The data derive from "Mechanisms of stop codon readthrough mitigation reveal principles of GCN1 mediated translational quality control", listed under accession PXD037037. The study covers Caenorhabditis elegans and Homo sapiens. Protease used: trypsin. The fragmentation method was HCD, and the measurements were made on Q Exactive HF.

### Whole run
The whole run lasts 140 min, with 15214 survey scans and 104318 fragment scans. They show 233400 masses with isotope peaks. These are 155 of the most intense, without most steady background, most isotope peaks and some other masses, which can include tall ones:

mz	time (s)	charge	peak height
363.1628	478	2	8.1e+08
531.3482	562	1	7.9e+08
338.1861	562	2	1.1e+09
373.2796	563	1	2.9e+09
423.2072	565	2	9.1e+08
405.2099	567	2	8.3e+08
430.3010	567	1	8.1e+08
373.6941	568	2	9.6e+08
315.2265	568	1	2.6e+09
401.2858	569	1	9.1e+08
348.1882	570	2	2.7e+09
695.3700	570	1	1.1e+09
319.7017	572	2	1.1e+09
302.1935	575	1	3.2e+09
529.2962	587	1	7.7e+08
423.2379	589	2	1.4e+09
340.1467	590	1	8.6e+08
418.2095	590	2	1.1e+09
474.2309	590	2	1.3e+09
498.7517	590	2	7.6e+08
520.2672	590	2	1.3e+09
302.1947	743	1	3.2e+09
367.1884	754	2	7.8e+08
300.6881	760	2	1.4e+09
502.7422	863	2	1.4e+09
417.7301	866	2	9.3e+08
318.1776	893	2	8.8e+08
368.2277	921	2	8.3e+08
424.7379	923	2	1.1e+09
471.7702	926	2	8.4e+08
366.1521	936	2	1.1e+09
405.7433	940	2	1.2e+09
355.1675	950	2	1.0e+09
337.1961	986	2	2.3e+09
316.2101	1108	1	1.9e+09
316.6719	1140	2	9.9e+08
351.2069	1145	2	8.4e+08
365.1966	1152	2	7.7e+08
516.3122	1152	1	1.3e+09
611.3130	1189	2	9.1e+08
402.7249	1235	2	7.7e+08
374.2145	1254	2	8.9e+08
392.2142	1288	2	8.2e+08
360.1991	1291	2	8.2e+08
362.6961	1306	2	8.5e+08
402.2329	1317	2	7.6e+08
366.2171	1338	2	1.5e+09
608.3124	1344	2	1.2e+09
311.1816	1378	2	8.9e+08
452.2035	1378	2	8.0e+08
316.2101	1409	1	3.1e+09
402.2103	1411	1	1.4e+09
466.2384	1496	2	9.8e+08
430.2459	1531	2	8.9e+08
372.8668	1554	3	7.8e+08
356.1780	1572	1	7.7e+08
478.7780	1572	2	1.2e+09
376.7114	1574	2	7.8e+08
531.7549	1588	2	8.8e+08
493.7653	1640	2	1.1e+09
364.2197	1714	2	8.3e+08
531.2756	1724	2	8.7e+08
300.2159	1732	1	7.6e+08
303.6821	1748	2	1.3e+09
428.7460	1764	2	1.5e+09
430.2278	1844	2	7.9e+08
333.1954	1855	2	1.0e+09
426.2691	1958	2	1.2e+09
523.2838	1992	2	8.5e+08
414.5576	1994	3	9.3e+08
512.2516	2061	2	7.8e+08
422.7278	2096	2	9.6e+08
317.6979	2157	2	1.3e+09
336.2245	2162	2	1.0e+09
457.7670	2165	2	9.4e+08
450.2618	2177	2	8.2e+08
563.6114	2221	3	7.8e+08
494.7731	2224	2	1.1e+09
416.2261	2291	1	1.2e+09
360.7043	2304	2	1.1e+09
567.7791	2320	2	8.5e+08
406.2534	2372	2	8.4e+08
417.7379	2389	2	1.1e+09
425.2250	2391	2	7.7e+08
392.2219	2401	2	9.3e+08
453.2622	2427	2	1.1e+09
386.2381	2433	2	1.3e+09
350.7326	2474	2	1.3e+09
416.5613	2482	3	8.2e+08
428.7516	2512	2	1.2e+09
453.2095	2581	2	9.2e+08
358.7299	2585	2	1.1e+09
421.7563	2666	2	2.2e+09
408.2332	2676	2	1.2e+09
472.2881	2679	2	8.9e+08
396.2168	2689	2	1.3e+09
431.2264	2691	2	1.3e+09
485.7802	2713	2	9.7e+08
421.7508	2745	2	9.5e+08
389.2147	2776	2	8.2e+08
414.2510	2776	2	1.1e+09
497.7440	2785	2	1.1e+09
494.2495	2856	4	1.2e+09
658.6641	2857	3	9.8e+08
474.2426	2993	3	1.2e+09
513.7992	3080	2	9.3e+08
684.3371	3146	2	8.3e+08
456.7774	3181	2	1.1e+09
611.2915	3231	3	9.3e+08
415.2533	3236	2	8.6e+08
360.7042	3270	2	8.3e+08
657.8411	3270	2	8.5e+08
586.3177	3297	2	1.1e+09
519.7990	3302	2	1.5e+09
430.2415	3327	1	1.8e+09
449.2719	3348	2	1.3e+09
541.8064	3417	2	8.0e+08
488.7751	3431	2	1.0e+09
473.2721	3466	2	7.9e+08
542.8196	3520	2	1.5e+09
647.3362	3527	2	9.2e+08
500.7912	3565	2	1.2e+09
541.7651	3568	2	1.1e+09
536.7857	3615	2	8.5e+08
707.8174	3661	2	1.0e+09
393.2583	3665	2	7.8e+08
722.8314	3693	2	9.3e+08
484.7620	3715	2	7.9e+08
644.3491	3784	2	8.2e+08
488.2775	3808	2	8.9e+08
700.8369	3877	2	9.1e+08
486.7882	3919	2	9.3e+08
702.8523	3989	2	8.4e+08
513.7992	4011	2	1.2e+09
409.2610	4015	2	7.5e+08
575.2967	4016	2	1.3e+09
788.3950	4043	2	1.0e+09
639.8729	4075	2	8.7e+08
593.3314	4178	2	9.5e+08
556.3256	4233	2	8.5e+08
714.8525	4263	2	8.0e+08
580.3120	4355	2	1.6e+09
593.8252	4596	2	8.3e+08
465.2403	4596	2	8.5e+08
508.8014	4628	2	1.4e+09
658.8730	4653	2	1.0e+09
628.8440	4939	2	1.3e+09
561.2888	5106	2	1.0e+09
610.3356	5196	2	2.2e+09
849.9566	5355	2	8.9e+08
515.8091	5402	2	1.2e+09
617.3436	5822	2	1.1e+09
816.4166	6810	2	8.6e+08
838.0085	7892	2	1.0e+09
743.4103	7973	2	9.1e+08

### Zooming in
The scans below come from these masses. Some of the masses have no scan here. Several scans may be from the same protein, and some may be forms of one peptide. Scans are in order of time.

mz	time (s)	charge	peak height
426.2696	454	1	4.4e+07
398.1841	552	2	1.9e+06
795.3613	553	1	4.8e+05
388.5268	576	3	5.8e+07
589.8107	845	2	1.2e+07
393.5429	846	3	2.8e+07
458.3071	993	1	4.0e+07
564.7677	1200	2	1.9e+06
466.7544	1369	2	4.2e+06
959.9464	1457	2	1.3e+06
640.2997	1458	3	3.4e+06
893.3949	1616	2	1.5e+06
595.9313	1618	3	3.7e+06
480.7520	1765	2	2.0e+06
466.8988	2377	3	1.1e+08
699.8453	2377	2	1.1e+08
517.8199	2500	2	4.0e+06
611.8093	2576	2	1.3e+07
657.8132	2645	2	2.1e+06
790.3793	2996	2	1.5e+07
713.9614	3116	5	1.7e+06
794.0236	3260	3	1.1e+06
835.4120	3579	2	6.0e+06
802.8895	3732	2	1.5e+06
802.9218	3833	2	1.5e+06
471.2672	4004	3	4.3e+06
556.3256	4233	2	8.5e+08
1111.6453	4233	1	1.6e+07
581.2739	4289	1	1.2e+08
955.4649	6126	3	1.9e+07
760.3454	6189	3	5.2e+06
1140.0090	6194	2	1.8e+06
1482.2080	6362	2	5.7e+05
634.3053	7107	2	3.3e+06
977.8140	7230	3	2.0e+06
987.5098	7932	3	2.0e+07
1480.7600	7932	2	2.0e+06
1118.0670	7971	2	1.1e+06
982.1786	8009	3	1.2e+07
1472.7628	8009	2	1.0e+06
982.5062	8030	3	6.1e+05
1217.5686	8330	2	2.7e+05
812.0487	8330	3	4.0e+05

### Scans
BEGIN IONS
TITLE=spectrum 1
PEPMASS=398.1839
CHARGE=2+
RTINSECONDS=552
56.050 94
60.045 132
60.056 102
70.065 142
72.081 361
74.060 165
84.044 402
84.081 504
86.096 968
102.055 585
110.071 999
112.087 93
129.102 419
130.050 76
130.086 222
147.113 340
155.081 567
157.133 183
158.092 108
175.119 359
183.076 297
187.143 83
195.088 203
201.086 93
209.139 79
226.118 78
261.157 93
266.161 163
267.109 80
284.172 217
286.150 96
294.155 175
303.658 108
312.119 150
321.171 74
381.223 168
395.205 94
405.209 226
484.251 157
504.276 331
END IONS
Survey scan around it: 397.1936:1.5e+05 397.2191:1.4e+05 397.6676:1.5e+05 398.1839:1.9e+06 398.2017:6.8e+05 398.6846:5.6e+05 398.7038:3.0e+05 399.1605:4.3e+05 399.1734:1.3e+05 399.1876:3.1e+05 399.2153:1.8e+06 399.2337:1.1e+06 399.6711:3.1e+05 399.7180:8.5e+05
Peak identities: a1 (84.044) | immonium K-NH3 (84.081) | immonium E (102.055) | immonium H (110.071) | y1-H2O (129.102) | y1-NH3 (130.086) | y1 (147.113) | a2 (155.081) | b2 (183.076) | y2-H2O (266.161) | y2 (284.172) | b3 (312.119) | y3-H2O (395.205) | y4 (484.251)
Match: [-17.0265]-QAEAEHK
Assignment confidence: confident, 99%

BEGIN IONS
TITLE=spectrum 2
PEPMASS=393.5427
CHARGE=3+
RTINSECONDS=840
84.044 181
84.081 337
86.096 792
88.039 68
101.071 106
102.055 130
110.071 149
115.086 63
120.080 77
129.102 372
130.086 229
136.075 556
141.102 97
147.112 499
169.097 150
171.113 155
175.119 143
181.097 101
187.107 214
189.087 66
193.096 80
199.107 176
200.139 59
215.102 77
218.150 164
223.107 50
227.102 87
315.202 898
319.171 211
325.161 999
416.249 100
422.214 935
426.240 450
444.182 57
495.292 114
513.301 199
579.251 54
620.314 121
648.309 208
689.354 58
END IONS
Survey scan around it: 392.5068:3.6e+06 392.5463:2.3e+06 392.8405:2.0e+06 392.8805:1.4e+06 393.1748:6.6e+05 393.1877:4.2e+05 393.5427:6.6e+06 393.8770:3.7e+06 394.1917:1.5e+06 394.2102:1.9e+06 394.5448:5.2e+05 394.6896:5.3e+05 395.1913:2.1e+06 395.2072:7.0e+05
Peak identities: immonium E-H2O (84.044) | immonium K-NH3 (84.081) | a1 (102.055) | y1-H2O (129.102) | y1-NH3 (130.086) | PA-CO internal (141.102) | y1 (147.112) | PA internal (169.097) | PT-CO internal (171.113) | PT-H2O internal (181.097) | PT internal (199.107) | y2-H2O (200.139) | y2 (218.150) | PE internal (227.102) | y3 (315.202) | b3-H2O (325.161) | y4 (416.249) | b4-H2O (422.214) | y5-H2O (495.292) | y5 (513.301) | b6-H2O (648.309)
Match: EGRPPEPTPAK
Assignment confidence: confident, 99%

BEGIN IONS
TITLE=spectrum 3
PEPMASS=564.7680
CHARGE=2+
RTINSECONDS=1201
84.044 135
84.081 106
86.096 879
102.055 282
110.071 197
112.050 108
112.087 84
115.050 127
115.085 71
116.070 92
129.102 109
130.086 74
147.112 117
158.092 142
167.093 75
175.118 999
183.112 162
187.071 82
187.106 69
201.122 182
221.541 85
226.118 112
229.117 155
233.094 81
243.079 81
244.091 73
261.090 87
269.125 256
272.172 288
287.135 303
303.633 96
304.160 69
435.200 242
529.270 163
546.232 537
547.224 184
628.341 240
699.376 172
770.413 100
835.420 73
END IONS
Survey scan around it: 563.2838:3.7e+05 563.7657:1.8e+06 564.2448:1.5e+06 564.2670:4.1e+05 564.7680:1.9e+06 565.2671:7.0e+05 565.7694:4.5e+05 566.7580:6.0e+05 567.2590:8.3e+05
Peak identities: immonium E-H2O (84.044) | immonium E (102.055) | immonium R-NH3 (112.087) | b2 (115.050) | y1-NH3 (158.092) | y1 (175.118) | b3 (244.091) | y2 (272.172) | y4 (529.270) | y5 (628.341) | y6 (699.376) | y7 (770.413)
Match: GGEDAAVQEPR
Assignment confidence: confident, 99%

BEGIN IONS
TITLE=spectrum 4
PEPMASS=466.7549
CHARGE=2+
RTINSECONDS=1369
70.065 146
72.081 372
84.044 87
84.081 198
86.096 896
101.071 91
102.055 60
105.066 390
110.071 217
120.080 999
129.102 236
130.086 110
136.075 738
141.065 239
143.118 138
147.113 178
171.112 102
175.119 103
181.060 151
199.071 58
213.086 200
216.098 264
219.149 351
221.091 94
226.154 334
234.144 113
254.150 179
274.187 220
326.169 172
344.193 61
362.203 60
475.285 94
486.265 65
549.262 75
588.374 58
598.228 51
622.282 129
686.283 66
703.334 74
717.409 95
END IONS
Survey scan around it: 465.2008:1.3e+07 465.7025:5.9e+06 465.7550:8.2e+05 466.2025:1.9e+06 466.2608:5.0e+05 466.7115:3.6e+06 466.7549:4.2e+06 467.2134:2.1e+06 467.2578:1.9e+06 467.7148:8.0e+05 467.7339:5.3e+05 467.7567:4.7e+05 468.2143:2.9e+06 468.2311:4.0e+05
Peak identities: immonium E-H2O (84.044) | immonium K-NH3 (84.081) | immonium L/I (86.096) | immonium Q (101.071) | immonium E (102.055) | y1-H2O (129.102) | y1-NH3 (130.086) | y1 (147.113) | b2-NH3 (199.071) | b2 (216.098) | y2 (234.144) | y3-H2O (344.193) | y3 (362.203) | y4 (475.285) | y5 (588.374) | y6 (717.409)
Match: SQELLQSK
Assignment confidence: confident, 99%

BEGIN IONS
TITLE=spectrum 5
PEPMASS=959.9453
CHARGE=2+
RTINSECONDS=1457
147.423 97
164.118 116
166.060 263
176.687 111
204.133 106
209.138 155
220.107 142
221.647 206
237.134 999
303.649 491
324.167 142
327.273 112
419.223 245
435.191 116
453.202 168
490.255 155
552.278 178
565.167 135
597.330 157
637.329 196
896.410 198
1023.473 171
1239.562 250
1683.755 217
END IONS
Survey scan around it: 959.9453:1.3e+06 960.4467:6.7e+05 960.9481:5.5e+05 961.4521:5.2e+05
Peak identities: y2 (204.133) | a2 (209.138) | b2 (237.134) | b3 (324.167) | y4 (419.223) | b4-H2O (435.191) | b4 (453.202) | y5 (490.255) | b5 (552.278) | y6 (637.329) | b8 (896.410) | y10 (1023.473) | y12 (1239.562)
Match: VHSEVQTDGNSQFASQGK
Assignment confidence: confident, 99%

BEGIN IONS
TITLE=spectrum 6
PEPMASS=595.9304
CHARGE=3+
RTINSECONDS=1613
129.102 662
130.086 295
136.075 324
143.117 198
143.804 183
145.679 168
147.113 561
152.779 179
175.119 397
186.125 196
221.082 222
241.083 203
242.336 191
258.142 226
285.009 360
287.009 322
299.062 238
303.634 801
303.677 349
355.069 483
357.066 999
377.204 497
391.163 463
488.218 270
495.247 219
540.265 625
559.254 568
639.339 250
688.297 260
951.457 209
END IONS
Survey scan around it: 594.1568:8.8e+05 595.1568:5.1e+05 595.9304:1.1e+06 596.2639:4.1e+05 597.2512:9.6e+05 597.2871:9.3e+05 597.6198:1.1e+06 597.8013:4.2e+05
Peak identities: y1-H2O (129.102) | y1-NH3 (130.086) | immonium Y (136.075) | y1 (147.113) | y2-H2O (258.142) | y3 (377.204) | b3 (391.163) | b4 (488.218) | y4 (540.265) | b5 (559.254) | y5 (639.339) | b6 (688.297)
Match: KM[+15.9949]DPAEEDTNVYTEK
Assignment confidence: confident, 99%

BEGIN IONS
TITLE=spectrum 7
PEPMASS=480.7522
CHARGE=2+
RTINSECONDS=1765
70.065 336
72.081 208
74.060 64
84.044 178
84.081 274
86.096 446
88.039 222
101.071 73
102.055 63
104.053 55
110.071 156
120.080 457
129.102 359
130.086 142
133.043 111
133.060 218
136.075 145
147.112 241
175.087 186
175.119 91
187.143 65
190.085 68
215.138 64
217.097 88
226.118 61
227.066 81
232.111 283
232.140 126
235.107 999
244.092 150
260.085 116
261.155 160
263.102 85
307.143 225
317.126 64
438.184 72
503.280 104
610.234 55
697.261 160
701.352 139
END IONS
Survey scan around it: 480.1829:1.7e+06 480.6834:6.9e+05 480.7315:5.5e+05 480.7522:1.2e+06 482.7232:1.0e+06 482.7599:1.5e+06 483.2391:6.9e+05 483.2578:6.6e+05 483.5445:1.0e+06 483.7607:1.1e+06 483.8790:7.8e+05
Peak identities: immonium T (74.060) | immonium E-H2O (84.044) | immonium K-NH3 (84.081) | immonium L/I (86.096) | a1 (88.039) | immonium Q (101.071) | immonium E (102.055) | y1-H2O (129.102) | y1-NH3 (130.086) | y1 (147.112) | b2-NH3 (227.066) | b2 (244.092) | y2 (261.155) | y4 (503.280)
Match: DQTILENK
Assignment confidence: confident, 98%

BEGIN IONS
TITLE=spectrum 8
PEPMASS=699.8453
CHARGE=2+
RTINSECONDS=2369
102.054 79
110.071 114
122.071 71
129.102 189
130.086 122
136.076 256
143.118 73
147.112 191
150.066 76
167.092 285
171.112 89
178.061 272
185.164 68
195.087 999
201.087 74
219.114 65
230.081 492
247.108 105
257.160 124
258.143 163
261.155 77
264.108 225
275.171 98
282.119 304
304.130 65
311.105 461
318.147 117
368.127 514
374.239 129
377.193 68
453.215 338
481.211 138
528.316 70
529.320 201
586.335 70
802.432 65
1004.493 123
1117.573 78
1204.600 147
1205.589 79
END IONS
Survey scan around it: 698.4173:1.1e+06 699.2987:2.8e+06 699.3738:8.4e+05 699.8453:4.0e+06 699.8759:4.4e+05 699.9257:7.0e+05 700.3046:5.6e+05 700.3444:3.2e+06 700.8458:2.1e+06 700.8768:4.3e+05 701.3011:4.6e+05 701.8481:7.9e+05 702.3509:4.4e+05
Peak identities: immonium E (102.054) | immonium H (110.071) | y1-H2O (129.102) | y1-NH3 (130.086) | GL-CO internal (143.118) | y1 (147.112) | a2 (167.092) | GL internal (171.112) | b2 (195.087) | y2-H2O (257.160) | y2-NH3 (258.143) | b3-H2O (264.108) | y2 (275.171) | b3 (282.119) | y3 (374.239) | b4-H2O (377.193) | y7 (802.432) | y9 (1004.493) | y10 (1117.573) | y11 (1204.600)
Match: GHSLSDGLEEVQK
Assignment confidence: confident, 99%

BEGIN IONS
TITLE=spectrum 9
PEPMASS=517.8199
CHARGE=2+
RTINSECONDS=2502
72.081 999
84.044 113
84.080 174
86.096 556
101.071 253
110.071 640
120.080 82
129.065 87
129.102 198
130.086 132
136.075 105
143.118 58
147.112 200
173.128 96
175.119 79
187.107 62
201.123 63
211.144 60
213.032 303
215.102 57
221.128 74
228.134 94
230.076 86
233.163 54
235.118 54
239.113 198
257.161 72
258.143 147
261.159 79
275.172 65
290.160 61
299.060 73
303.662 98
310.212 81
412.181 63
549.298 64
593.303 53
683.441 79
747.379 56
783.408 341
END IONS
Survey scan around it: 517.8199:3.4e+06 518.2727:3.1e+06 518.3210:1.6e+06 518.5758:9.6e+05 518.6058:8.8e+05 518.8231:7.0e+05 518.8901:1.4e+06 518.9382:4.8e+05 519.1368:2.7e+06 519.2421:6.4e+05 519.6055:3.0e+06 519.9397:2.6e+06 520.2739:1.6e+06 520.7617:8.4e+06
Peak identities: immonium V (72.081) | immonium Q-NH3 (84.044) | immonium K-NH3 (84.080) | immonium L/I (86.096) | immonium Q (101.071) | immonium H (110.071) | y1-H2O (129.102) | y1-NH3 (130.086) | y1 (147.112) | IP internal (211.144) | VQ internal (228.134) | b2 (239.113) | y2-H2O (257.161) | y2-NH3 (258.143) | y2 (275.172) | PLV internal (310.212) | y6 (683.441)
Match: HTIPLVVQK
Assignment confidence: confident, 99%

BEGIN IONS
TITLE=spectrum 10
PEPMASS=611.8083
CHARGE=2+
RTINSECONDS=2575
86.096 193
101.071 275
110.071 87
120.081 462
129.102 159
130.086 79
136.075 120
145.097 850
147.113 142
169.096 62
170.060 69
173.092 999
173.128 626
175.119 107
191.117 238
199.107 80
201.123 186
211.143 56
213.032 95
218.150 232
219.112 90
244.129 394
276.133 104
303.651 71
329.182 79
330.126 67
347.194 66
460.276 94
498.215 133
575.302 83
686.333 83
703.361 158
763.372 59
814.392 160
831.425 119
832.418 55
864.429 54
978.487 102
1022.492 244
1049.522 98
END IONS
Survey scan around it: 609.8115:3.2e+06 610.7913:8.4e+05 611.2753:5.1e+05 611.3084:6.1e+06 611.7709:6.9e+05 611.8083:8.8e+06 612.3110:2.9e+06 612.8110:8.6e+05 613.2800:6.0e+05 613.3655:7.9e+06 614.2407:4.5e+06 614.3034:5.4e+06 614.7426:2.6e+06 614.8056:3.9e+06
Peak identities: immonium L/I (86.096) | immonium Q (101.071) | immonium F (120.081) | y1-H2O (129.102) | y1-NH3 (130.086) | a2 (145.097) | y1 (147.113) | b2 (173.092) | AF-CO internal (191.117) | y2-NH3 (201.123) | y2 (218.150) | AF internal (219.112) | b3 (244.129) | FQ internal (276.133) | y3-H2O (329.182) | y3 (347.194) | y4 (460.276) | y5 (575.302) | y6-NH3 (686.333) | y6 (703.361) | y7-NH3 (814.392) | y7 (831.425) | y8 (978.487) | y9 (1049.522)
Match: TAAFQQDLEAK selected as M+1
Assignment confidence: fairly confident, 90%

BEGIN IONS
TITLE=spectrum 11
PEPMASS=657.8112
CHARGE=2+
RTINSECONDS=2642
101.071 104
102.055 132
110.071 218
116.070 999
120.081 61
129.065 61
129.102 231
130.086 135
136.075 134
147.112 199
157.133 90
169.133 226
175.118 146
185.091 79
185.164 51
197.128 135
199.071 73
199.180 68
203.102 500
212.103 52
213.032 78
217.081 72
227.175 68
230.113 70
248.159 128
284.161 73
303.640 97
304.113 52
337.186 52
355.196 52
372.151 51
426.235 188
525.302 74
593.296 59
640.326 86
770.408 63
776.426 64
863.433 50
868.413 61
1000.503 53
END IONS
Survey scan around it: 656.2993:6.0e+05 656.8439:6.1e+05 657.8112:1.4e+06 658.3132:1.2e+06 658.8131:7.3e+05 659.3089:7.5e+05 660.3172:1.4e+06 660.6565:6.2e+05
Peak identities: immonium E (102.055) | y1 (116.070) | a2 (169.133) | y2-H2O (185.091) | b2 (197.128) | SE-H2O internal (199.071) | y2 (203.102) | SAA-H2O internal (212.103) | SE internal (217.081) | SAA internal (230.113) | b3 (284.161) | SES internal (304.113) | b4-H2O (337.186) | b4 (355.196) | DANA internal (372.151) | b5 (426.235) | b6 (525.302) | b7 (640.326)
Match: PVSAAVDANASESP
Assignment confidence: confident, 99%

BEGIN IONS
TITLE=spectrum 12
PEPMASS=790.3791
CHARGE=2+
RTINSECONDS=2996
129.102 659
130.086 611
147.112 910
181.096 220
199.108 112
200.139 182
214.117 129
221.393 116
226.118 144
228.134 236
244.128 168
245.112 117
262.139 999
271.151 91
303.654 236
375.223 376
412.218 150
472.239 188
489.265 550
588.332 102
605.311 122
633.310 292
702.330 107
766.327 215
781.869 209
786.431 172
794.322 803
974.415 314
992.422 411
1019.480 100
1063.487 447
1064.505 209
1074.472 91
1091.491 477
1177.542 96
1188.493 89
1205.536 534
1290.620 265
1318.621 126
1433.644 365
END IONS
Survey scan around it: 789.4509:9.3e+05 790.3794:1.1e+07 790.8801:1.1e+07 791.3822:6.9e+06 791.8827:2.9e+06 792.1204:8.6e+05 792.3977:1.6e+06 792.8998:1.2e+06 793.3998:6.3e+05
Peak identities: y1-H2O (129.102) | y1-NH3 (130.086) | y1 (147.112) | PT-H2O internal (181.096) | PT internal (199.108) | NL-CO internal (200.139) | VN internal (214.117) | NL internal (228.134) | y2-H2O (244.128) | y2-NH3 (245.112) | y2 (262.139) | b2 (271.151) | y3 (375.223) | PTVN internal (412.218) | y4-NH3 (472.239) | y4 (489.265) | y5 (588.332) | a6 (766.327) | prec-NH3^2 (781.869) | y7 (786.431) | b6 (794.322) | b8-H2O (974.415) | b8 (992.422) | b9-NH3 (1074.472) | b9 (1091.491) | a10 (1177.542) | b10 (1205.536) | a11 (1290.620) | b11 (1318.621) | b12 (1433.644)
Match: RNQ[+0.9840]SFC[+57.0215]PTVNLDK
Assignment confidence: tentative, 55%
Close rivals: RN[+0.9840]QSFC[+57.0215]PTVNLDK, tentative, 40%
Positional isomers that this scan does not fully resolve.

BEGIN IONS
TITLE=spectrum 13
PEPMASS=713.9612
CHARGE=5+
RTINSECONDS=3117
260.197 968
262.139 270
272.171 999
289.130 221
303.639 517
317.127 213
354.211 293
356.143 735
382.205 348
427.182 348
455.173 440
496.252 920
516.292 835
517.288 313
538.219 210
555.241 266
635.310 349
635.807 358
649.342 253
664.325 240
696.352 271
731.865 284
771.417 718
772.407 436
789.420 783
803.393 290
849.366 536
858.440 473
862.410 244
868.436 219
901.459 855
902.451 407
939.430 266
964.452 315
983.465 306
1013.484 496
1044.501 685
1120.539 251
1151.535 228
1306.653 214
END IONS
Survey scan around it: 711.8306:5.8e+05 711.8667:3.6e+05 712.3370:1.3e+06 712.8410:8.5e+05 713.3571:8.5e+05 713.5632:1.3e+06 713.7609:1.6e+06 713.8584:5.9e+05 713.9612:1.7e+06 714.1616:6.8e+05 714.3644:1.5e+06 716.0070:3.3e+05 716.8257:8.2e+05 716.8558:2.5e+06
Peak identities: y2 (262.139) | PEE internal (356.143) | b4 (427.182) | y4 (496.252) | b5-H2O (538.219) | PEEAQ internal (555.241) | y7-H2O (771.417) | y7-NH3 (772.407) | y7 (789.420) | y14^2 (803.393) | y16^2 (901.459)
Match: EAPEEAQLDRPGQGIAVPVGEAHRHEPPVPHDK selected as M+3
Assignment confidence: tentative, 60%

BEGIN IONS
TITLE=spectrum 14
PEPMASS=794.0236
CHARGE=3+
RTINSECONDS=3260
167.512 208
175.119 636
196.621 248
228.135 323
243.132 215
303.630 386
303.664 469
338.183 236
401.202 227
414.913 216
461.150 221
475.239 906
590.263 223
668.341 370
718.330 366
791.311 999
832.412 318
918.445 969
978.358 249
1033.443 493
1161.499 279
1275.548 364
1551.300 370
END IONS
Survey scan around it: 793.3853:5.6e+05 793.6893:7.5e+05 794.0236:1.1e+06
Peak identities: y1 (175.119) | LE internal (243.132) | y2 (338.183) | y3 (475.239) | y4 (590.263) | y5 (718.330) | b7 (791.311) | y7 (918.445) | b9 (1033.443) | b10 (1161.499) | b11 (1275.548)
Match: SERDTSDLEQNWSLQDHYR selected as M+1
Assignment confidence: confident, 99%

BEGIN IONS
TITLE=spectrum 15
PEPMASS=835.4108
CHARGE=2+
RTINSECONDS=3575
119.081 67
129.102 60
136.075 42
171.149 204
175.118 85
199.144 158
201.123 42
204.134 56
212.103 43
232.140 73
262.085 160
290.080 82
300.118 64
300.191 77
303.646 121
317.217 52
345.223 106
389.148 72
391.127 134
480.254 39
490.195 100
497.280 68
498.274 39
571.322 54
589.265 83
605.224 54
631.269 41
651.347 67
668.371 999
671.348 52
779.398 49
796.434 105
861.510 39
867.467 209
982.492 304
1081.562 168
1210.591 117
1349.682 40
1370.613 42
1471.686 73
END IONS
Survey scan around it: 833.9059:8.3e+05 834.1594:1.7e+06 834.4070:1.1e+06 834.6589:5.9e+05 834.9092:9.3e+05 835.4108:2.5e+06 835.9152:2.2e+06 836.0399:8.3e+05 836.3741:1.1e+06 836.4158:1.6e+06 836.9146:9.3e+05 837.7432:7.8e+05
Peak identities: a2 (171.149) | y1 (175.118) | b2 (199.144) | VT internal (201.123) | y2 (232.140) | TC[+57.0215] internal (262.085) | C[+57.0215]E internal (290.080) | b3 (300.191) | y3 (345.223) | C[+57.0215]EV internal (389.148) | TC[+57.0215]E internal (391.127) | VTC[+57.0215]E internal (490.195) | y5 (571.322) | b5 (589.265) | y6-NH3 (651.347) | y6 (668.371) | y7-NH3 (779.398) | y7 (796.434) | y8 (867.467) | y9 (982.492) | y10 (1081.562) | y13 (1471.686)
Match: VVTC[+57.0215]EVDAQPPELGR
Assignment confidence: confident, 99%

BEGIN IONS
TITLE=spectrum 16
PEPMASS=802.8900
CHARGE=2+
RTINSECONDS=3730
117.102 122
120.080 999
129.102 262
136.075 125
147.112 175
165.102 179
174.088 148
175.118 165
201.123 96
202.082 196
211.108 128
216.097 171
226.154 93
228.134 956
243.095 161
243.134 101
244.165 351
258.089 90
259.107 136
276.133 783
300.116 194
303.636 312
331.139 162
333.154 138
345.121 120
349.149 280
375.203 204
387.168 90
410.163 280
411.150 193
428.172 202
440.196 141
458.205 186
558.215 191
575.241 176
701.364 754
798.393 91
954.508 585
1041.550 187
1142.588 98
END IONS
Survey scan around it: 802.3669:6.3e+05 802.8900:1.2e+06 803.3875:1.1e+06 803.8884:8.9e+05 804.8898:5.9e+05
Peak identities: immonium F (120.080) | y1-H2O (129.102) | y1 (147.112) | a2 (174.088) | b2 (202.082) | y2-H2O (226.154) | y2 (244.165) | b3-H2O (331.139) | PC[+57.0215]S internal (345.121) | b3 (349.149) | PC[+57.0215]SL internal (458.205) | y6 (701.364) | y9 (954.508) | y10 (1041.550) | y11 (1142.588)
Match: NSFNTSPGVPC[+57.0215]SLPK
Assignment confidence: confident, 99%

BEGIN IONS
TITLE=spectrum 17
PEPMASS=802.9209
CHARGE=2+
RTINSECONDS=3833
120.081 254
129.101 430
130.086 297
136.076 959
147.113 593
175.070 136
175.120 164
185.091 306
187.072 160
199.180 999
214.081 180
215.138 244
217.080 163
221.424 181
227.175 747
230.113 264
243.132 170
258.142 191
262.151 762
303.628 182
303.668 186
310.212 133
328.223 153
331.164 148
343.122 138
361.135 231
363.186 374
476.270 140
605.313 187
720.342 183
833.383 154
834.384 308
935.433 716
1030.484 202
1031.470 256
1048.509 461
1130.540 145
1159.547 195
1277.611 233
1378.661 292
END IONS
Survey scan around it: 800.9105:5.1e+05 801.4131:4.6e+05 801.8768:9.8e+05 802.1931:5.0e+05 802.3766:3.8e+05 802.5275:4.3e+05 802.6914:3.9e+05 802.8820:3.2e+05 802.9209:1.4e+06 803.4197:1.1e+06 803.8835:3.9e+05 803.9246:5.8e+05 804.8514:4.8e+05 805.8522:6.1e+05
Peak identities: y1-H2O (129.101) | y1-NH3 (130.086) | y1 (147.113) | a2 (199.180) | LT internal (215.138) | SE internal (217.080) | b2 (227.175) | TQ internal (230.113) | EL internal (243.132) | y2-H2O (258.142) | b3-H2O (310.212) | b3 (328.223) | y3 (363.186) | y4 (476.270) | y5 (605.313) | y6 (720.342) | y7 (834.384) | y8 (935.433) | y9 (1048.509) | y10-NH3 (1159.547) | y11 (1277.611) | y12 (1378.661)
Match: ILTTQLTNDELSEK
Assignment confidence: confident, 99%

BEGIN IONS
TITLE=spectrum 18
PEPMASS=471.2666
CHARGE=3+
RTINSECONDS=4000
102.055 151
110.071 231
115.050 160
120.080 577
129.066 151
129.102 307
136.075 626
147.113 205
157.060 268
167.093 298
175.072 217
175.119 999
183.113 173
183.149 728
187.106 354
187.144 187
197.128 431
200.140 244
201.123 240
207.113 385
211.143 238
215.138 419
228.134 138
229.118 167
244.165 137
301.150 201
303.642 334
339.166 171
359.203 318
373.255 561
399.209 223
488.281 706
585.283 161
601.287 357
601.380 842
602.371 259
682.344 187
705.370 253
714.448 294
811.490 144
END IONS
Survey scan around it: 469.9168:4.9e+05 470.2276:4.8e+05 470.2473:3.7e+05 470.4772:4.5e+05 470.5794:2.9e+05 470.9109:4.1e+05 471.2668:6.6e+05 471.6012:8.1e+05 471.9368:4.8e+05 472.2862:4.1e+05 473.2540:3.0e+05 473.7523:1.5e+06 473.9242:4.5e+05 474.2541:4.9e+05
Peak identities: y1 (175.119) | b2 (301.150) | y3 (373.255) | y4 (488.281) | b6 (601.287) | y6 (714.448) | y7 (811.490)
Match: NK[+58.0055]TGAAPIIDVVR
Assignment confidence: leaning, 70%

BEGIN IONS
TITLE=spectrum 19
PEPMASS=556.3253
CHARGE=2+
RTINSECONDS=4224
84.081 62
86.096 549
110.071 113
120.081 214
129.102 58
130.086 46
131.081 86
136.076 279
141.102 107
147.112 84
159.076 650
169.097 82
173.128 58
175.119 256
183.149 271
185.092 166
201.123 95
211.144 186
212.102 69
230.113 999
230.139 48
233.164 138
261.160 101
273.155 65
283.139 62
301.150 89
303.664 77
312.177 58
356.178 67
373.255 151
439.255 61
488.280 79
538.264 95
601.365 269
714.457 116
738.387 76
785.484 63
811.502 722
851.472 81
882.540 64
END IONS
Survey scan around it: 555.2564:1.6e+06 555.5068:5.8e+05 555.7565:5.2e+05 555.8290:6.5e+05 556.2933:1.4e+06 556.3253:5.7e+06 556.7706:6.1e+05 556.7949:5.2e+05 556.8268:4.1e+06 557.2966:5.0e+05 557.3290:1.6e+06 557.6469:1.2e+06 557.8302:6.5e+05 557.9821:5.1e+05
Peak identities: immonium L/I (86.096) | a2 (131.081) | AP-CO internal (141.102) | b2 (159.076) | AP internal (169.097) | y1 (175.119) | PI-CO internal (183.149) | PI internal (211.144) | b3-H2O (212.102) | b3 (230.113) | a4 (273.155) | b4-H2O (283.139) | b4 (301.150) | y3 (373.255) | PIID internal (439.255) | y4 (488.280) | y5 (601.365) | y7 (811.502) | y8 (882.540)
Match: TGAAPIIDVVR
Assignment confidence: confident, 99%

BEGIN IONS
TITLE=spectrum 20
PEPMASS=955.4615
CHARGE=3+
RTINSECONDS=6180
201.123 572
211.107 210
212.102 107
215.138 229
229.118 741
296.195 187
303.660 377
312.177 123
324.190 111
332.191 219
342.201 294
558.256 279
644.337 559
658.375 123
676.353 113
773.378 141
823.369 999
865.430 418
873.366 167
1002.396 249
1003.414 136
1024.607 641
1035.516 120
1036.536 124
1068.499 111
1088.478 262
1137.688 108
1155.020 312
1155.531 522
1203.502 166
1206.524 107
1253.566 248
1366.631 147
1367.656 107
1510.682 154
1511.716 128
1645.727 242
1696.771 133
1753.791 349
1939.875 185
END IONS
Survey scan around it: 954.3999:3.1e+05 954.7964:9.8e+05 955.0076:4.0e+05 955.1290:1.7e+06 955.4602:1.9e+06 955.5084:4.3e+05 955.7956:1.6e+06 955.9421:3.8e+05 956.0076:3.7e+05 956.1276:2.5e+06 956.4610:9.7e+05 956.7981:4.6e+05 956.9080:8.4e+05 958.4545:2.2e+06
Peak identities: no ion series assigned
Match: no confident match

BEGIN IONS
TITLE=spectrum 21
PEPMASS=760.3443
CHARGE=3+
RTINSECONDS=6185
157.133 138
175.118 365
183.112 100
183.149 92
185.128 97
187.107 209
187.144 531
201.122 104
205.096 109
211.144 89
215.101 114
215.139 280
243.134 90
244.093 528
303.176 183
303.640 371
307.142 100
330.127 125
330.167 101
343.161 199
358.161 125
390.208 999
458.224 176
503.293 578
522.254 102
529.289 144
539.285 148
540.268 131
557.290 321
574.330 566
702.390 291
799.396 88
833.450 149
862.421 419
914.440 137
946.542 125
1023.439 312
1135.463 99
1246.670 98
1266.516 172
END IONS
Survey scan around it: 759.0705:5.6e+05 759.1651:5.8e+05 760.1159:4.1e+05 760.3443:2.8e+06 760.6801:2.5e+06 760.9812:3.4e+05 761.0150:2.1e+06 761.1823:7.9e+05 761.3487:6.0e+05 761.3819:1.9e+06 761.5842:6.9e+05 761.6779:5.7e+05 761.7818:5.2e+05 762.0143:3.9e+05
Peak identities: AL-CO internal (157.133) | y1 (175.118) | LS-H2O internal (183.112) | AL internal (185.128) | DV-CO internal (187.107) | a2 (187.144) | LS internal (201.122) | DV internal (215.101) | b2 (215.139) | LE internal (243.134) | DQ internal (244.093) | y2 (303.176) | DVD internal (330.127) | b3 (330.167) | DQV internal (343.161) | LED internal (358.161) | y3 (390.208) | b4 (458.224) | y4 (503.293) | b5-H2O (539.285) | b5-NH3 (540.268) | b5 (557.290) | y5 (574.330) | y6 (702.390) | y7 (862.421) | b8 (914.440) | y10 (1266.516)
Match: TLDQVLEDVDQ[+0.9840]C[+57.0215]C[+57.0215]QALSQR
Assignment confidence: tentative, 40%

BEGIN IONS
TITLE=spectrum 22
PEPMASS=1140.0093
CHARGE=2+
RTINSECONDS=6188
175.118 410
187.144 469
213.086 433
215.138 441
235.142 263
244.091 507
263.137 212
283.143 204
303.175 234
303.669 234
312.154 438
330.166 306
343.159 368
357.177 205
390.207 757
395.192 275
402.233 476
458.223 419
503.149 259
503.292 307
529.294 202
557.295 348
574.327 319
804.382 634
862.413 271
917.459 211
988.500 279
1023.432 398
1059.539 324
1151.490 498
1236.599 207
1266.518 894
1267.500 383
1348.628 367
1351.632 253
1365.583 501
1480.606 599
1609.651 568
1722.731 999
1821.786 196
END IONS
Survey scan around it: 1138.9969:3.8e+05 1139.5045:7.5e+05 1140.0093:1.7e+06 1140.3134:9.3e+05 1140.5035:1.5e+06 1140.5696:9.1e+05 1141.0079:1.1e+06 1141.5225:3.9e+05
Peak identities: y1 (175.118) | a2 (187.144) | b2 (215.138) | DQ internal (244.091) | y2 (303.175) | b3-H2O (312.154) | b3 (330.166) | DQV internal (343.159) | LDQ internal (357.177) | y3 (390.207) | b4 (458.223) | y4 (503.292) | a5 (529.294) | b5 (557.295) | y5 (574.327) | y8 (1023.432) | y9 (1151.490) | y10 (1266.518) | y11 (1365.583) | y12 (1480.606) | y13 (1609.651) | y14 (1722.731) | y15 (1821.786)
Match: TLDQVLEDVDQC[+57.0215]C[+57.0215]Q[+0.9840]ALSQR
Assignment confidence: leaning, 75%
Close rivals: TLDQVLEDVDQ[+0.9840]C[+57.0215]C[+57.0215]QALSQR, doubtful, 20%
Positional isomers that this scan does not fully resolve.

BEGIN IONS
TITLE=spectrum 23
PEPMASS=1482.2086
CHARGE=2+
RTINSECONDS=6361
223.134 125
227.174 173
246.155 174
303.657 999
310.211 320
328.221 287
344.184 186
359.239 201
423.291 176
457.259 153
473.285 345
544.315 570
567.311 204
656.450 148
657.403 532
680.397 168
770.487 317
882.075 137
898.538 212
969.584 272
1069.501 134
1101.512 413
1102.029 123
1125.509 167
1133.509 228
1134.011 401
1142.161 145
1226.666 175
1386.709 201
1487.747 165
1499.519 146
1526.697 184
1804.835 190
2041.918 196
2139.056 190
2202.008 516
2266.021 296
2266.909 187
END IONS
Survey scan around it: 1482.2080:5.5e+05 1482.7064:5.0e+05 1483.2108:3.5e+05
Peak identities: b2 (227.174) | y2 (246.155) | b3-H2O (310.211) | b3 (328.221) | y3 (359.239) | b4-H2O (423.291) | y4 (473.285) | y5 (544.315) | y6 (657.403) | b6-H2O (680.397) | y7 (770.487) | y8 (898.538) | y9 (969.584) | y20-CH4SO^2 (1101.512) | y20^2 (1133.509) | y20^2 iso1 (1134.011) | y11 (1226.666) | y12 (1386.709) | y13 (1487.747) | y20-CH4SO (2202.008) | y20 (2266.021)
Match: LLTLEQPQGDSM[+15.9949]M[+15.9949]TC[+57.0215]EQAQLLANLAR
Assignment confidence: confident, 99%

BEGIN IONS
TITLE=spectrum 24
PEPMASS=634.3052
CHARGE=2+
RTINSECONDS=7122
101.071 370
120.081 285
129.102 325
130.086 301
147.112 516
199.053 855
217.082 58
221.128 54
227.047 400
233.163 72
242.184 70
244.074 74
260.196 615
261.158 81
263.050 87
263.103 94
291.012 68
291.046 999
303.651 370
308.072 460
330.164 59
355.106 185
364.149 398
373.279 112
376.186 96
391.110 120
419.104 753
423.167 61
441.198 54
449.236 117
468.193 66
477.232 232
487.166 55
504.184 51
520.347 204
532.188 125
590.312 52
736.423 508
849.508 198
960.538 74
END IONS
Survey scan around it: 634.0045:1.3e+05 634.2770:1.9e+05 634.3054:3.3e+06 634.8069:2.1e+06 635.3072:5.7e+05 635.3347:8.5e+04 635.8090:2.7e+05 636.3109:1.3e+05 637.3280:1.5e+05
Peak identities: immonium F (120.081) | y1-H2O (129.102) | y1-NH3 (130.086) | y1 (147.112) | TD internal (217.082) | FI-CO internal (233.163) | y2-H2O (242.184) | b2-CH4SO (244.074) | y2 (260.196) | FI internal (261.158) | DF internal (263.103) | b2 (308.072) | LTD internal (330.164) | b3-CH4SO (355.106) | TDF internal (364.149) | y3 (373.279) | DFI internal (376.186) | a3 (391.110) | b3 (419.104) | Q[-17.0265]LTD internal (441.198) | b4-CH4SO (468.193) | LTDF internal (477.232) | y4 (520.347) | b4 (532.188) | y6 (736.423) | y7 (849.508) | y8 (960.538)
Match: C[+57.0215]M[+15.9949]Q[-17.0265]LTDFILK
Assignment confidence: fairly confident, 90%

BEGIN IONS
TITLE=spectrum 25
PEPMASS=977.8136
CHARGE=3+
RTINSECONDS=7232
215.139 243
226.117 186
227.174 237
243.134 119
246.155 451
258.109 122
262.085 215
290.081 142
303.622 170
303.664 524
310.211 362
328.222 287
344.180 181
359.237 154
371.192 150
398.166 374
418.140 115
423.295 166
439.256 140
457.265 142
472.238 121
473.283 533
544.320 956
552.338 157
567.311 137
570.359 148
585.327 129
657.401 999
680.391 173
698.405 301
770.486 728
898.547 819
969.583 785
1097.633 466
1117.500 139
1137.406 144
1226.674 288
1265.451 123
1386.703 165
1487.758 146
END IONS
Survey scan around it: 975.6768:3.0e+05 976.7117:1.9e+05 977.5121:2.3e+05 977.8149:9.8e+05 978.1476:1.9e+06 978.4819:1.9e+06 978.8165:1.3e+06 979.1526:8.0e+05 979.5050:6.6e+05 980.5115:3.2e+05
Relative to scan 23, the neutral mass is about 31.98 Da lighter. The peaks in common include scan 23's y5, y6, y7, y8, y9, y11, y12 and y13. Shifted by that mass, divided by the ion's charge: scan 23's y20^2 to 1117.500.
Peak identities: LT internal (215.139) | QP internal (226.117) | b2 (227.174) | LE internal (243.134) | y2 (246.155) | EQ internal (258.109) | TC[+57.0215] internal (262.085) | C[+57.0215]E internal (290.081) | b3-H2O (310.211) | b3 (328.222) | TLE internal (344.180) | y3 (359.237) | LEQ internal (371.192) | PQGD internal (398.166) | C[+57.0215]EQ internal (418.140) | b4-H2O (423.295) | LTLE internal (457.265) | TLEQ internal (472.238) | y4 (473.283) | y5 (544.320) | b5-H2O (552.338) | b5 (570.359) | y6 (657.401) | b6-H2O (680.391) | b6 (698.405) | y7 (770.486) | y8 (898.547) | y9 (969.583) | y10 (1097.633) | y20^2 (1117.500) | y11 (1226.674) | y12 (1386.703) | y13 (1487.758)
Match: LLTLEQPQGDSMMTC[+57.0215]EQAQLLANLAR
Assignment confidence: confident, 99%

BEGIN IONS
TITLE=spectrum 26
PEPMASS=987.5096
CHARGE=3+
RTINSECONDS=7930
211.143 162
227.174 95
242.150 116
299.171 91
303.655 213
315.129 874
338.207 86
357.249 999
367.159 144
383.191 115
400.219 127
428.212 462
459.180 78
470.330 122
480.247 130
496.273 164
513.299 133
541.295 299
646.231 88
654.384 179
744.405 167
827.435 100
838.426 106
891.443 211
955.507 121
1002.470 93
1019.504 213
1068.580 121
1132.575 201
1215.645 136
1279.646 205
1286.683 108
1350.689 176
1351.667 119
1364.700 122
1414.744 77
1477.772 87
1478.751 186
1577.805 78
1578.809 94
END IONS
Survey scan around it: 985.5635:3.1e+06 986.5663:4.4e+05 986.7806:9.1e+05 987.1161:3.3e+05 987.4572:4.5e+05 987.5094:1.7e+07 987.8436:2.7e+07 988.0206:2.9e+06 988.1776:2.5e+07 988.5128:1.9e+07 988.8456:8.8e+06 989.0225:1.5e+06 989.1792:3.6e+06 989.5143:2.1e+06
Peak identities: LP internal (211.143) | IL internal (227.174) | QI internal (242.150) | AVQ internal (299.171) | b3 (315.129) | y3 (357.249) | a4 (400.219) | b4 (428.212) | y4 (470.330) | a5 (513.299) | b5 (541.295) | b6 (654.384) | y6 (744.405) | b8-H2O (838.426) | y7 (891.443) | y8-NH3 (1002.470) | y8 (1019.504) | y9-CH4SO (1068.580) | y9 (1132.575) | y10-CH4SO (1215.645) | y10 (1279.646) | y11-CH4SO (1286.683) | y11 (1350.689) | y12-CH4SO (1414.744) | y12 (1478.751) | y13 (1577.805) | y13 iso1 (1578.809)
Match: GEQILLSDNAASLAVQAFLQM[+15.9949]C[+57.0215]NLPIK
Assignment confidence: confident, 99%

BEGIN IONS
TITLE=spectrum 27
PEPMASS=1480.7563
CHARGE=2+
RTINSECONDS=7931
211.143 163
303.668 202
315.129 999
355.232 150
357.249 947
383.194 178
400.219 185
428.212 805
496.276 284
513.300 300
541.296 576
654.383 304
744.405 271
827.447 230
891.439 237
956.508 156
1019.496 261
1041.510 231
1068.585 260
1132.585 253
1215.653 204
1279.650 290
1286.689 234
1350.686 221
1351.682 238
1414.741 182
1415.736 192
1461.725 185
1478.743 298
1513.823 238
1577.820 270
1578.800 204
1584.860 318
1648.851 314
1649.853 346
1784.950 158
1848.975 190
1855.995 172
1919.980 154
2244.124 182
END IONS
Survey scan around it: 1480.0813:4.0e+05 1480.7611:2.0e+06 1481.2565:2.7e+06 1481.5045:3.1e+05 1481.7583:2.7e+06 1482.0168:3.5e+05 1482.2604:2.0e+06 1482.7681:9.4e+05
Same neutral mass as scan 26, at another charge and at about the same time. Recurring here: scan 26's y6, y7, y8, y9, y10, y11, y12 and y13.
Peak identities: LP internal (211.143) | b3 (315.129) | QIL internal (355.232) | y3 (357.249) | a4 (400.219) | b4 (428.212) | a5 (513.300) | b5 (541.296) | b6 (654.383) | y6 (744.405) | y7-CH4SO (827.447) | y7 (891.439) | y8 (1019.496) | b10 (1041.510) | y9-CH4SO (1068.585) | y9 (1132.585) | y10-CH4SO (1215.653) | y10 (1279.650) | y11-CH4SO (1286.689) | y11 (1350.686) | y11 iso1 (1351.682) | y12-CH4SO (1414.741) | y12-CH4SO iso1 (1415.736) | y12-NH3 (1461.725) | y12 (1478.743) | y13-CH4SO (1513.823) | y13 (1577.820) | y14-CH4SO (1584.860) | y14 (1648.851) | y14 iso1 (1649.853) | y16 (1848.975) | y17-CH4SO (1855.995)
Match: GEQILLSDNAASLAVQAFLQM[+15.9949]C[+57.0215]NLPIK
Assignment confidence: confident, 99%

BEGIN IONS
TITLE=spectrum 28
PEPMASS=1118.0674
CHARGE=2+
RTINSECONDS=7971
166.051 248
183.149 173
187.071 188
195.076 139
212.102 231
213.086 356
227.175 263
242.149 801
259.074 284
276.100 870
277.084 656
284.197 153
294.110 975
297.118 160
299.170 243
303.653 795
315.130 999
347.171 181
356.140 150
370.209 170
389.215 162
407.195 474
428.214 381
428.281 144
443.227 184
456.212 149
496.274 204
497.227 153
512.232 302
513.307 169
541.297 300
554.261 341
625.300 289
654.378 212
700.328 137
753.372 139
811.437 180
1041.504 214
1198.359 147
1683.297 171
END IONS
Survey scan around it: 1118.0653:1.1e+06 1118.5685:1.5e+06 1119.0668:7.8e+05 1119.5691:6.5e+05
Against scan 27, this peptide measures about 725.38 Da lighter. The peaks in common include scan 27's b3, b4, b5, b6 and b10. Shifted by that mass: that scan's y8 to 294.110 (y2 here), y10 to 554.261 (y4 here), y11 to 625.300 (y5 here), y12 to 753.372 (y6 here).
Peak identities: y1 (166.051) | b2 (187.071) | IL internal (227.175) | QI internal (242.149) | y2-H2O (276.100) | y2-NH3 (277.084) | LAV internal (284.197) | y2 (294.110) | b3-H2O (297.118) | AVQ internal (299.170) | b3 (315.130) | QAF internal (347.171) | AVQA internal (370.209) | FLQ internal (389.215) | y3 (407.195) | b4 (428.214) | b5 (541.297) | y4 (554.261) | y5 (625.300) | b6 (654.378) | y6 (753.372) | b10 (1041.504)
Match: GEQILLSDNAASLAVQAFLQM[+15.9949]
Assignment confidence: confident, 99%

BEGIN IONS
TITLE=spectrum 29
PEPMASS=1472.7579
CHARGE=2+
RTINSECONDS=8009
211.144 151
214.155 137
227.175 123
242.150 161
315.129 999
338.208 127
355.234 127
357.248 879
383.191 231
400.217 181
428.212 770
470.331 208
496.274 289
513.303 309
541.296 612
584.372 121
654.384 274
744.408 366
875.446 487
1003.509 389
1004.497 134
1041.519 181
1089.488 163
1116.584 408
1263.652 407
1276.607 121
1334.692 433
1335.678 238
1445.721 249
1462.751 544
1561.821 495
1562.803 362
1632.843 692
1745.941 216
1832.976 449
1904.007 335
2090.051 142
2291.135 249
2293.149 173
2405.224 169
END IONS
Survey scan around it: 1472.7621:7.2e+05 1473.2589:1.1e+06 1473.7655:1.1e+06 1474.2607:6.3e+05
Against scan 27, the neutral mass is about 16.00 Da lighter. Shared peaks include that scan's b3, b4, b5, b6, b10, y3 and y6. Moved by the same mass: that scan's y7 to 875.446, y8 to 1003.509, y9 to 1116.584, y10 to 1263.652, y11 to 1334.692.
Peak identities: LP internal (211.144) | QI-CO internal (214.155) | IL internal (227.175) | QI internal (242.150) | b3 (315.129) | QIL internal (355.234) | y3 (357.248) | a4 (400.217) | b4 (428.212) | y4 (470.331) | a5 (513.303) | b5 (541.296) | y5 (584.372) | b6 (654.384) | y6 (744.408) | y7 (875.446) | y8 (1003.509) | b10 (1041.519) | y9 (1116.584) | y10 (1263.652) | y11 (1334.692) | y12-NH3 (1445.721) | y12 (1462.751) | y13 (1561.821) | y14 (1632.843) | y15 (1745.941) | y16 (1832.976) | y17 (1904.007) | y21 (2291.135)
Match: GEQILLSDNAASLAVQAFLQMC[+57.0215]NLPIK
Assignment confidence: confident, 99%

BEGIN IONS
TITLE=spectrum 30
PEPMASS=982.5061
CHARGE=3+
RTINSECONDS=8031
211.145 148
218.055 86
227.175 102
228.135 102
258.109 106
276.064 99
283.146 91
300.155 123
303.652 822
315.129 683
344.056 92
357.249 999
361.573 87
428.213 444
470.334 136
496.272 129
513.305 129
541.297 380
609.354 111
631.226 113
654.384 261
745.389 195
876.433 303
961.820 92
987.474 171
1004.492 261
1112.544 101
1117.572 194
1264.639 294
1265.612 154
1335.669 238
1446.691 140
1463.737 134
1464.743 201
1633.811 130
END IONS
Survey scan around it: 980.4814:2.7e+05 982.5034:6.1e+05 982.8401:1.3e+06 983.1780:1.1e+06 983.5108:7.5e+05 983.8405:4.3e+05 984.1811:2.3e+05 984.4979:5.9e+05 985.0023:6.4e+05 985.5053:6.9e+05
Relative to scan 29, the neutral mass is about 1.00 Da heavier. Recurring here: that scan's b3, b4, b5, b6, y3 and y4. Moved by the same mass: that scan's y6 to 745.389, y7 to 876.433, y8 to 1004.492, y9 to 1117.572, y10 to 1264.639.
Peak identities: LP internal (211.145) | IL internal (227.175) | VQ internal (228.135) | EQ internal (258.109) | C[+57.0215]N[+0.9840] internal (276.064) | b3 (315.129) | y3 (357.249) | b4 (428.213) | y4 (470.334) | a5 (513.305) | b5 (541.297) | b6 (654.384) | y6 (745.389) | y7 (876.433) | y8 (1004.492) | y9 (1117.572) | y10 (1264.639) | y11 (1335.669) | y12 (1463.737) | y12 iso1 (1464.743)
Match: GEQILLSDNAASLAVQAFLQMC[+57.0215]N[+0.9840]LPIK
Assignment confidence: confident, 99%

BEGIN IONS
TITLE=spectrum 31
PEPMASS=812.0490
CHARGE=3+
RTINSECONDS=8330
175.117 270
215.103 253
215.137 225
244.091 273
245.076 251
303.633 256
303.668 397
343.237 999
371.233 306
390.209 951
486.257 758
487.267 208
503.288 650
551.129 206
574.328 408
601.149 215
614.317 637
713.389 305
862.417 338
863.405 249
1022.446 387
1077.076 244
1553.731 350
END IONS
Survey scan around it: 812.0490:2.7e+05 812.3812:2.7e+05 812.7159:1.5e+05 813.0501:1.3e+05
Peak identities: y1 (175.117) | DV internal (215.103) | TL internal (215.137) | DQ internal (244.091) | ED internal (245.076) | a3 (343.237) | b3 (371.233) | y3 (390.209) | b4 (486.257) | y4 (503.288) | y5 (574.328) | b5 (614.317) | b6 (713.389) | y7 (862.417) | y8 (1022.446)
Match: [+27.9949]-KTLDQVLEDVDQC[+57.0215]C[+57.0215]QALSQR
Assignment confidence: fairly confident, 85%

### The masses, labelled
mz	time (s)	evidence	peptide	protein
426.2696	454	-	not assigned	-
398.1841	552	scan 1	[-17.0265]-QAEAEHK	COMTD1
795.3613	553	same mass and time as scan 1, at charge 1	[-17.0265]-QAEAEHK	COMTD1
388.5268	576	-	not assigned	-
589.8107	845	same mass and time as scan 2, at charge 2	EGRPPEPTPAK	SRRM2
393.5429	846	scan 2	EGRPPEPTPAK	SRRM2
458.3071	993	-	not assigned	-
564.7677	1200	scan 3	GGEDAAVQEPR	SLC38A10
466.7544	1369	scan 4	SQELLQSK	CCDC14
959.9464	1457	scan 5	VHSEVQTDGNSQFASQGK	CCDC14
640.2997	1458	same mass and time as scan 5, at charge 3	VHSEVQTDGNSQFASQGK	CCDC14
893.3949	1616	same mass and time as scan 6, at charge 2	KM[+15.9949]DPAEEDTNVYTEK	SDC2
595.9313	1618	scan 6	KM[+15.9949]DPAEEDTNVYTEK	SDC2
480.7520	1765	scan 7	DQTILENK	CCDC14
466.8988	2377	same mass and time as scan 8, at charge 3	GHSLSDGLEEVQK	MTX2
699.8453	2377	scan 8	GHSLSDGLEEVQK	MTX2
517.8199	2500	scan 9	HTIPLVVQK	CCDC14
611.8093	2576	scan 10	TAAFQQDLEAK selected as M+1	-
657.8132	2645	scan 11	PVSAAVDANASESP	GORASP2
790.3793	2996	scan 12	RNQ[+0.9840]SFC[+57.0215]PTVNLDK (site uncertain)	RPL27A
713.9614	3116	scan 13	EAPEEAQLDRPGQGIAVPVGEAHRHEPPVPHDK selected as M+3 (uncertain)	SLC38A10, if the peptide is right
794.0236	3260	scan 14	SERDTSDLEQNWSLQDHYR selected as M+1	CCDC14
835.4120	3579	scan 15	VVTC[+57.0215]EVDAQPPELGR	COMTD1
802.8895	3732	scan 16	NSFNTSPGVPC[+57.0215]SLPK	CCDC14
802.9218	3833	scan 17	ILTTQLTNDELSEK	MTX2
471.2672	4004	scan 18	NK[+58.0055]TGAAPIIDVVR (uncertain)	RPL27A, if the peptide is right
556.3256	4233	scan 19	TGAAPIIDVVR	RPL27A
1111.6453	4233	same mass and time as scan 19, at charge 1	TGAAPIIDVVR	RPL27A
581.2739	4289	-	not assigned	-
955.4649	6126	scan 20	not assigned	-
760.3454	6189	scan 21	TLDQVLEDVDQ[+0.9840]C[+57.0215]C[+57.0215]QALSQR (only a guess)	MTX2, if the peptide is right
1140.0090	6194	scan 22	TLDQVLEDVDQC[+57.0215]C[+57.0215]Q[+0.9840]ALSQR (site uncertain)	MTX2
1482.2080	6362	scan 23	LLTLEQPQGDSM[+15.9949]M[+15.9949]TC[+57.0215]EQAQLLANLAR	COMTD1
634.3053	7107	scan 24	C[+57.0215]M[+15.9949]Q[-17.0265]LTDFILK	RPL14
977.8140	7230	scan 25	LLTLEQPQGDSMMTC[+57.0215]EQAQLLANLAR	COMTD1
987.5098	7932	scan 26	GEQILLSDNAASLAVQAFLQM[+15.9949]C[+57.0215]NLPIK	MTX2
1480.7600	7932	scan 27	GEQILLSDNAASLAVQAFLQM[+15.9949]C[+57.0215]NLPIK	MTX2
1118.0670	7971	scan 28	GEQILLSDNAASLAVQAFLQM[+15.9949]	MTX2
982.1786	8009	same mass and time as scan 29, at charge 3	GEQILLSDNAASLAVQAFLQMC[+57.0215]NLPIK	MTX2
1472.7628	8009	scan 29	GEQILLSDNAASLAVQAFLQMC[+57.0215]NLPIK	MTX2
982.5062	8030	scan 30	GEQILLSDNAASLAVQAFLQMC[+57.0215]N[+0.9840]LPIK	MTX2
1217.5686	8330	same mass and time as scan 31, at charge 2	[+27.9949]-KTLDQVLEDVDQC[+57.0215]C[+57.0215]QALSQR	MTX2
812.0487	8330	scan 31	[+27.9949]-KTLDQVLEDVDQC[+57.0215]C[+57.0215]QALSQR	MTX2

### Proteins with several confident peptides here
- Scans 1, 15, 23 and 25: 3 peptides of Catechol O-methyltransferase domain-containing protein 1 (COMTD1, Q86VU5, Homo sapiens). These scans cover residues 74-99, 130-144 and 149-155 of its 262 residues.
- Scans 4, 5, 7, 9, 14 and 16: 6 peptides of Coiled-coil domain-containing protein 14 (CCDC14, Q49A88, Homo sapiens). These scans cover residues 155-163, 182-200, 274-291, 303-317, 544-551 and 577-584 of its 953 residues.
- Scans 8, 17, 22, 26, 27, 28, 29, 30 and 31: 6 peptides of Metaxin-2 (MTX2, O75431, Homo sapiens). These scans cover residues 30-56, 96-108, 177-196 and 222-235 of its 263 residues. Scan 21 may belong here too.
- Scans 12 and 19: 2 peptides of Large ribosomal subunit protein uL15 (RPL27A, P46776, Homo sapiens). These scans cover residues 65-77 and 95-105 of its 148 residues. Scan 18 may belong here too.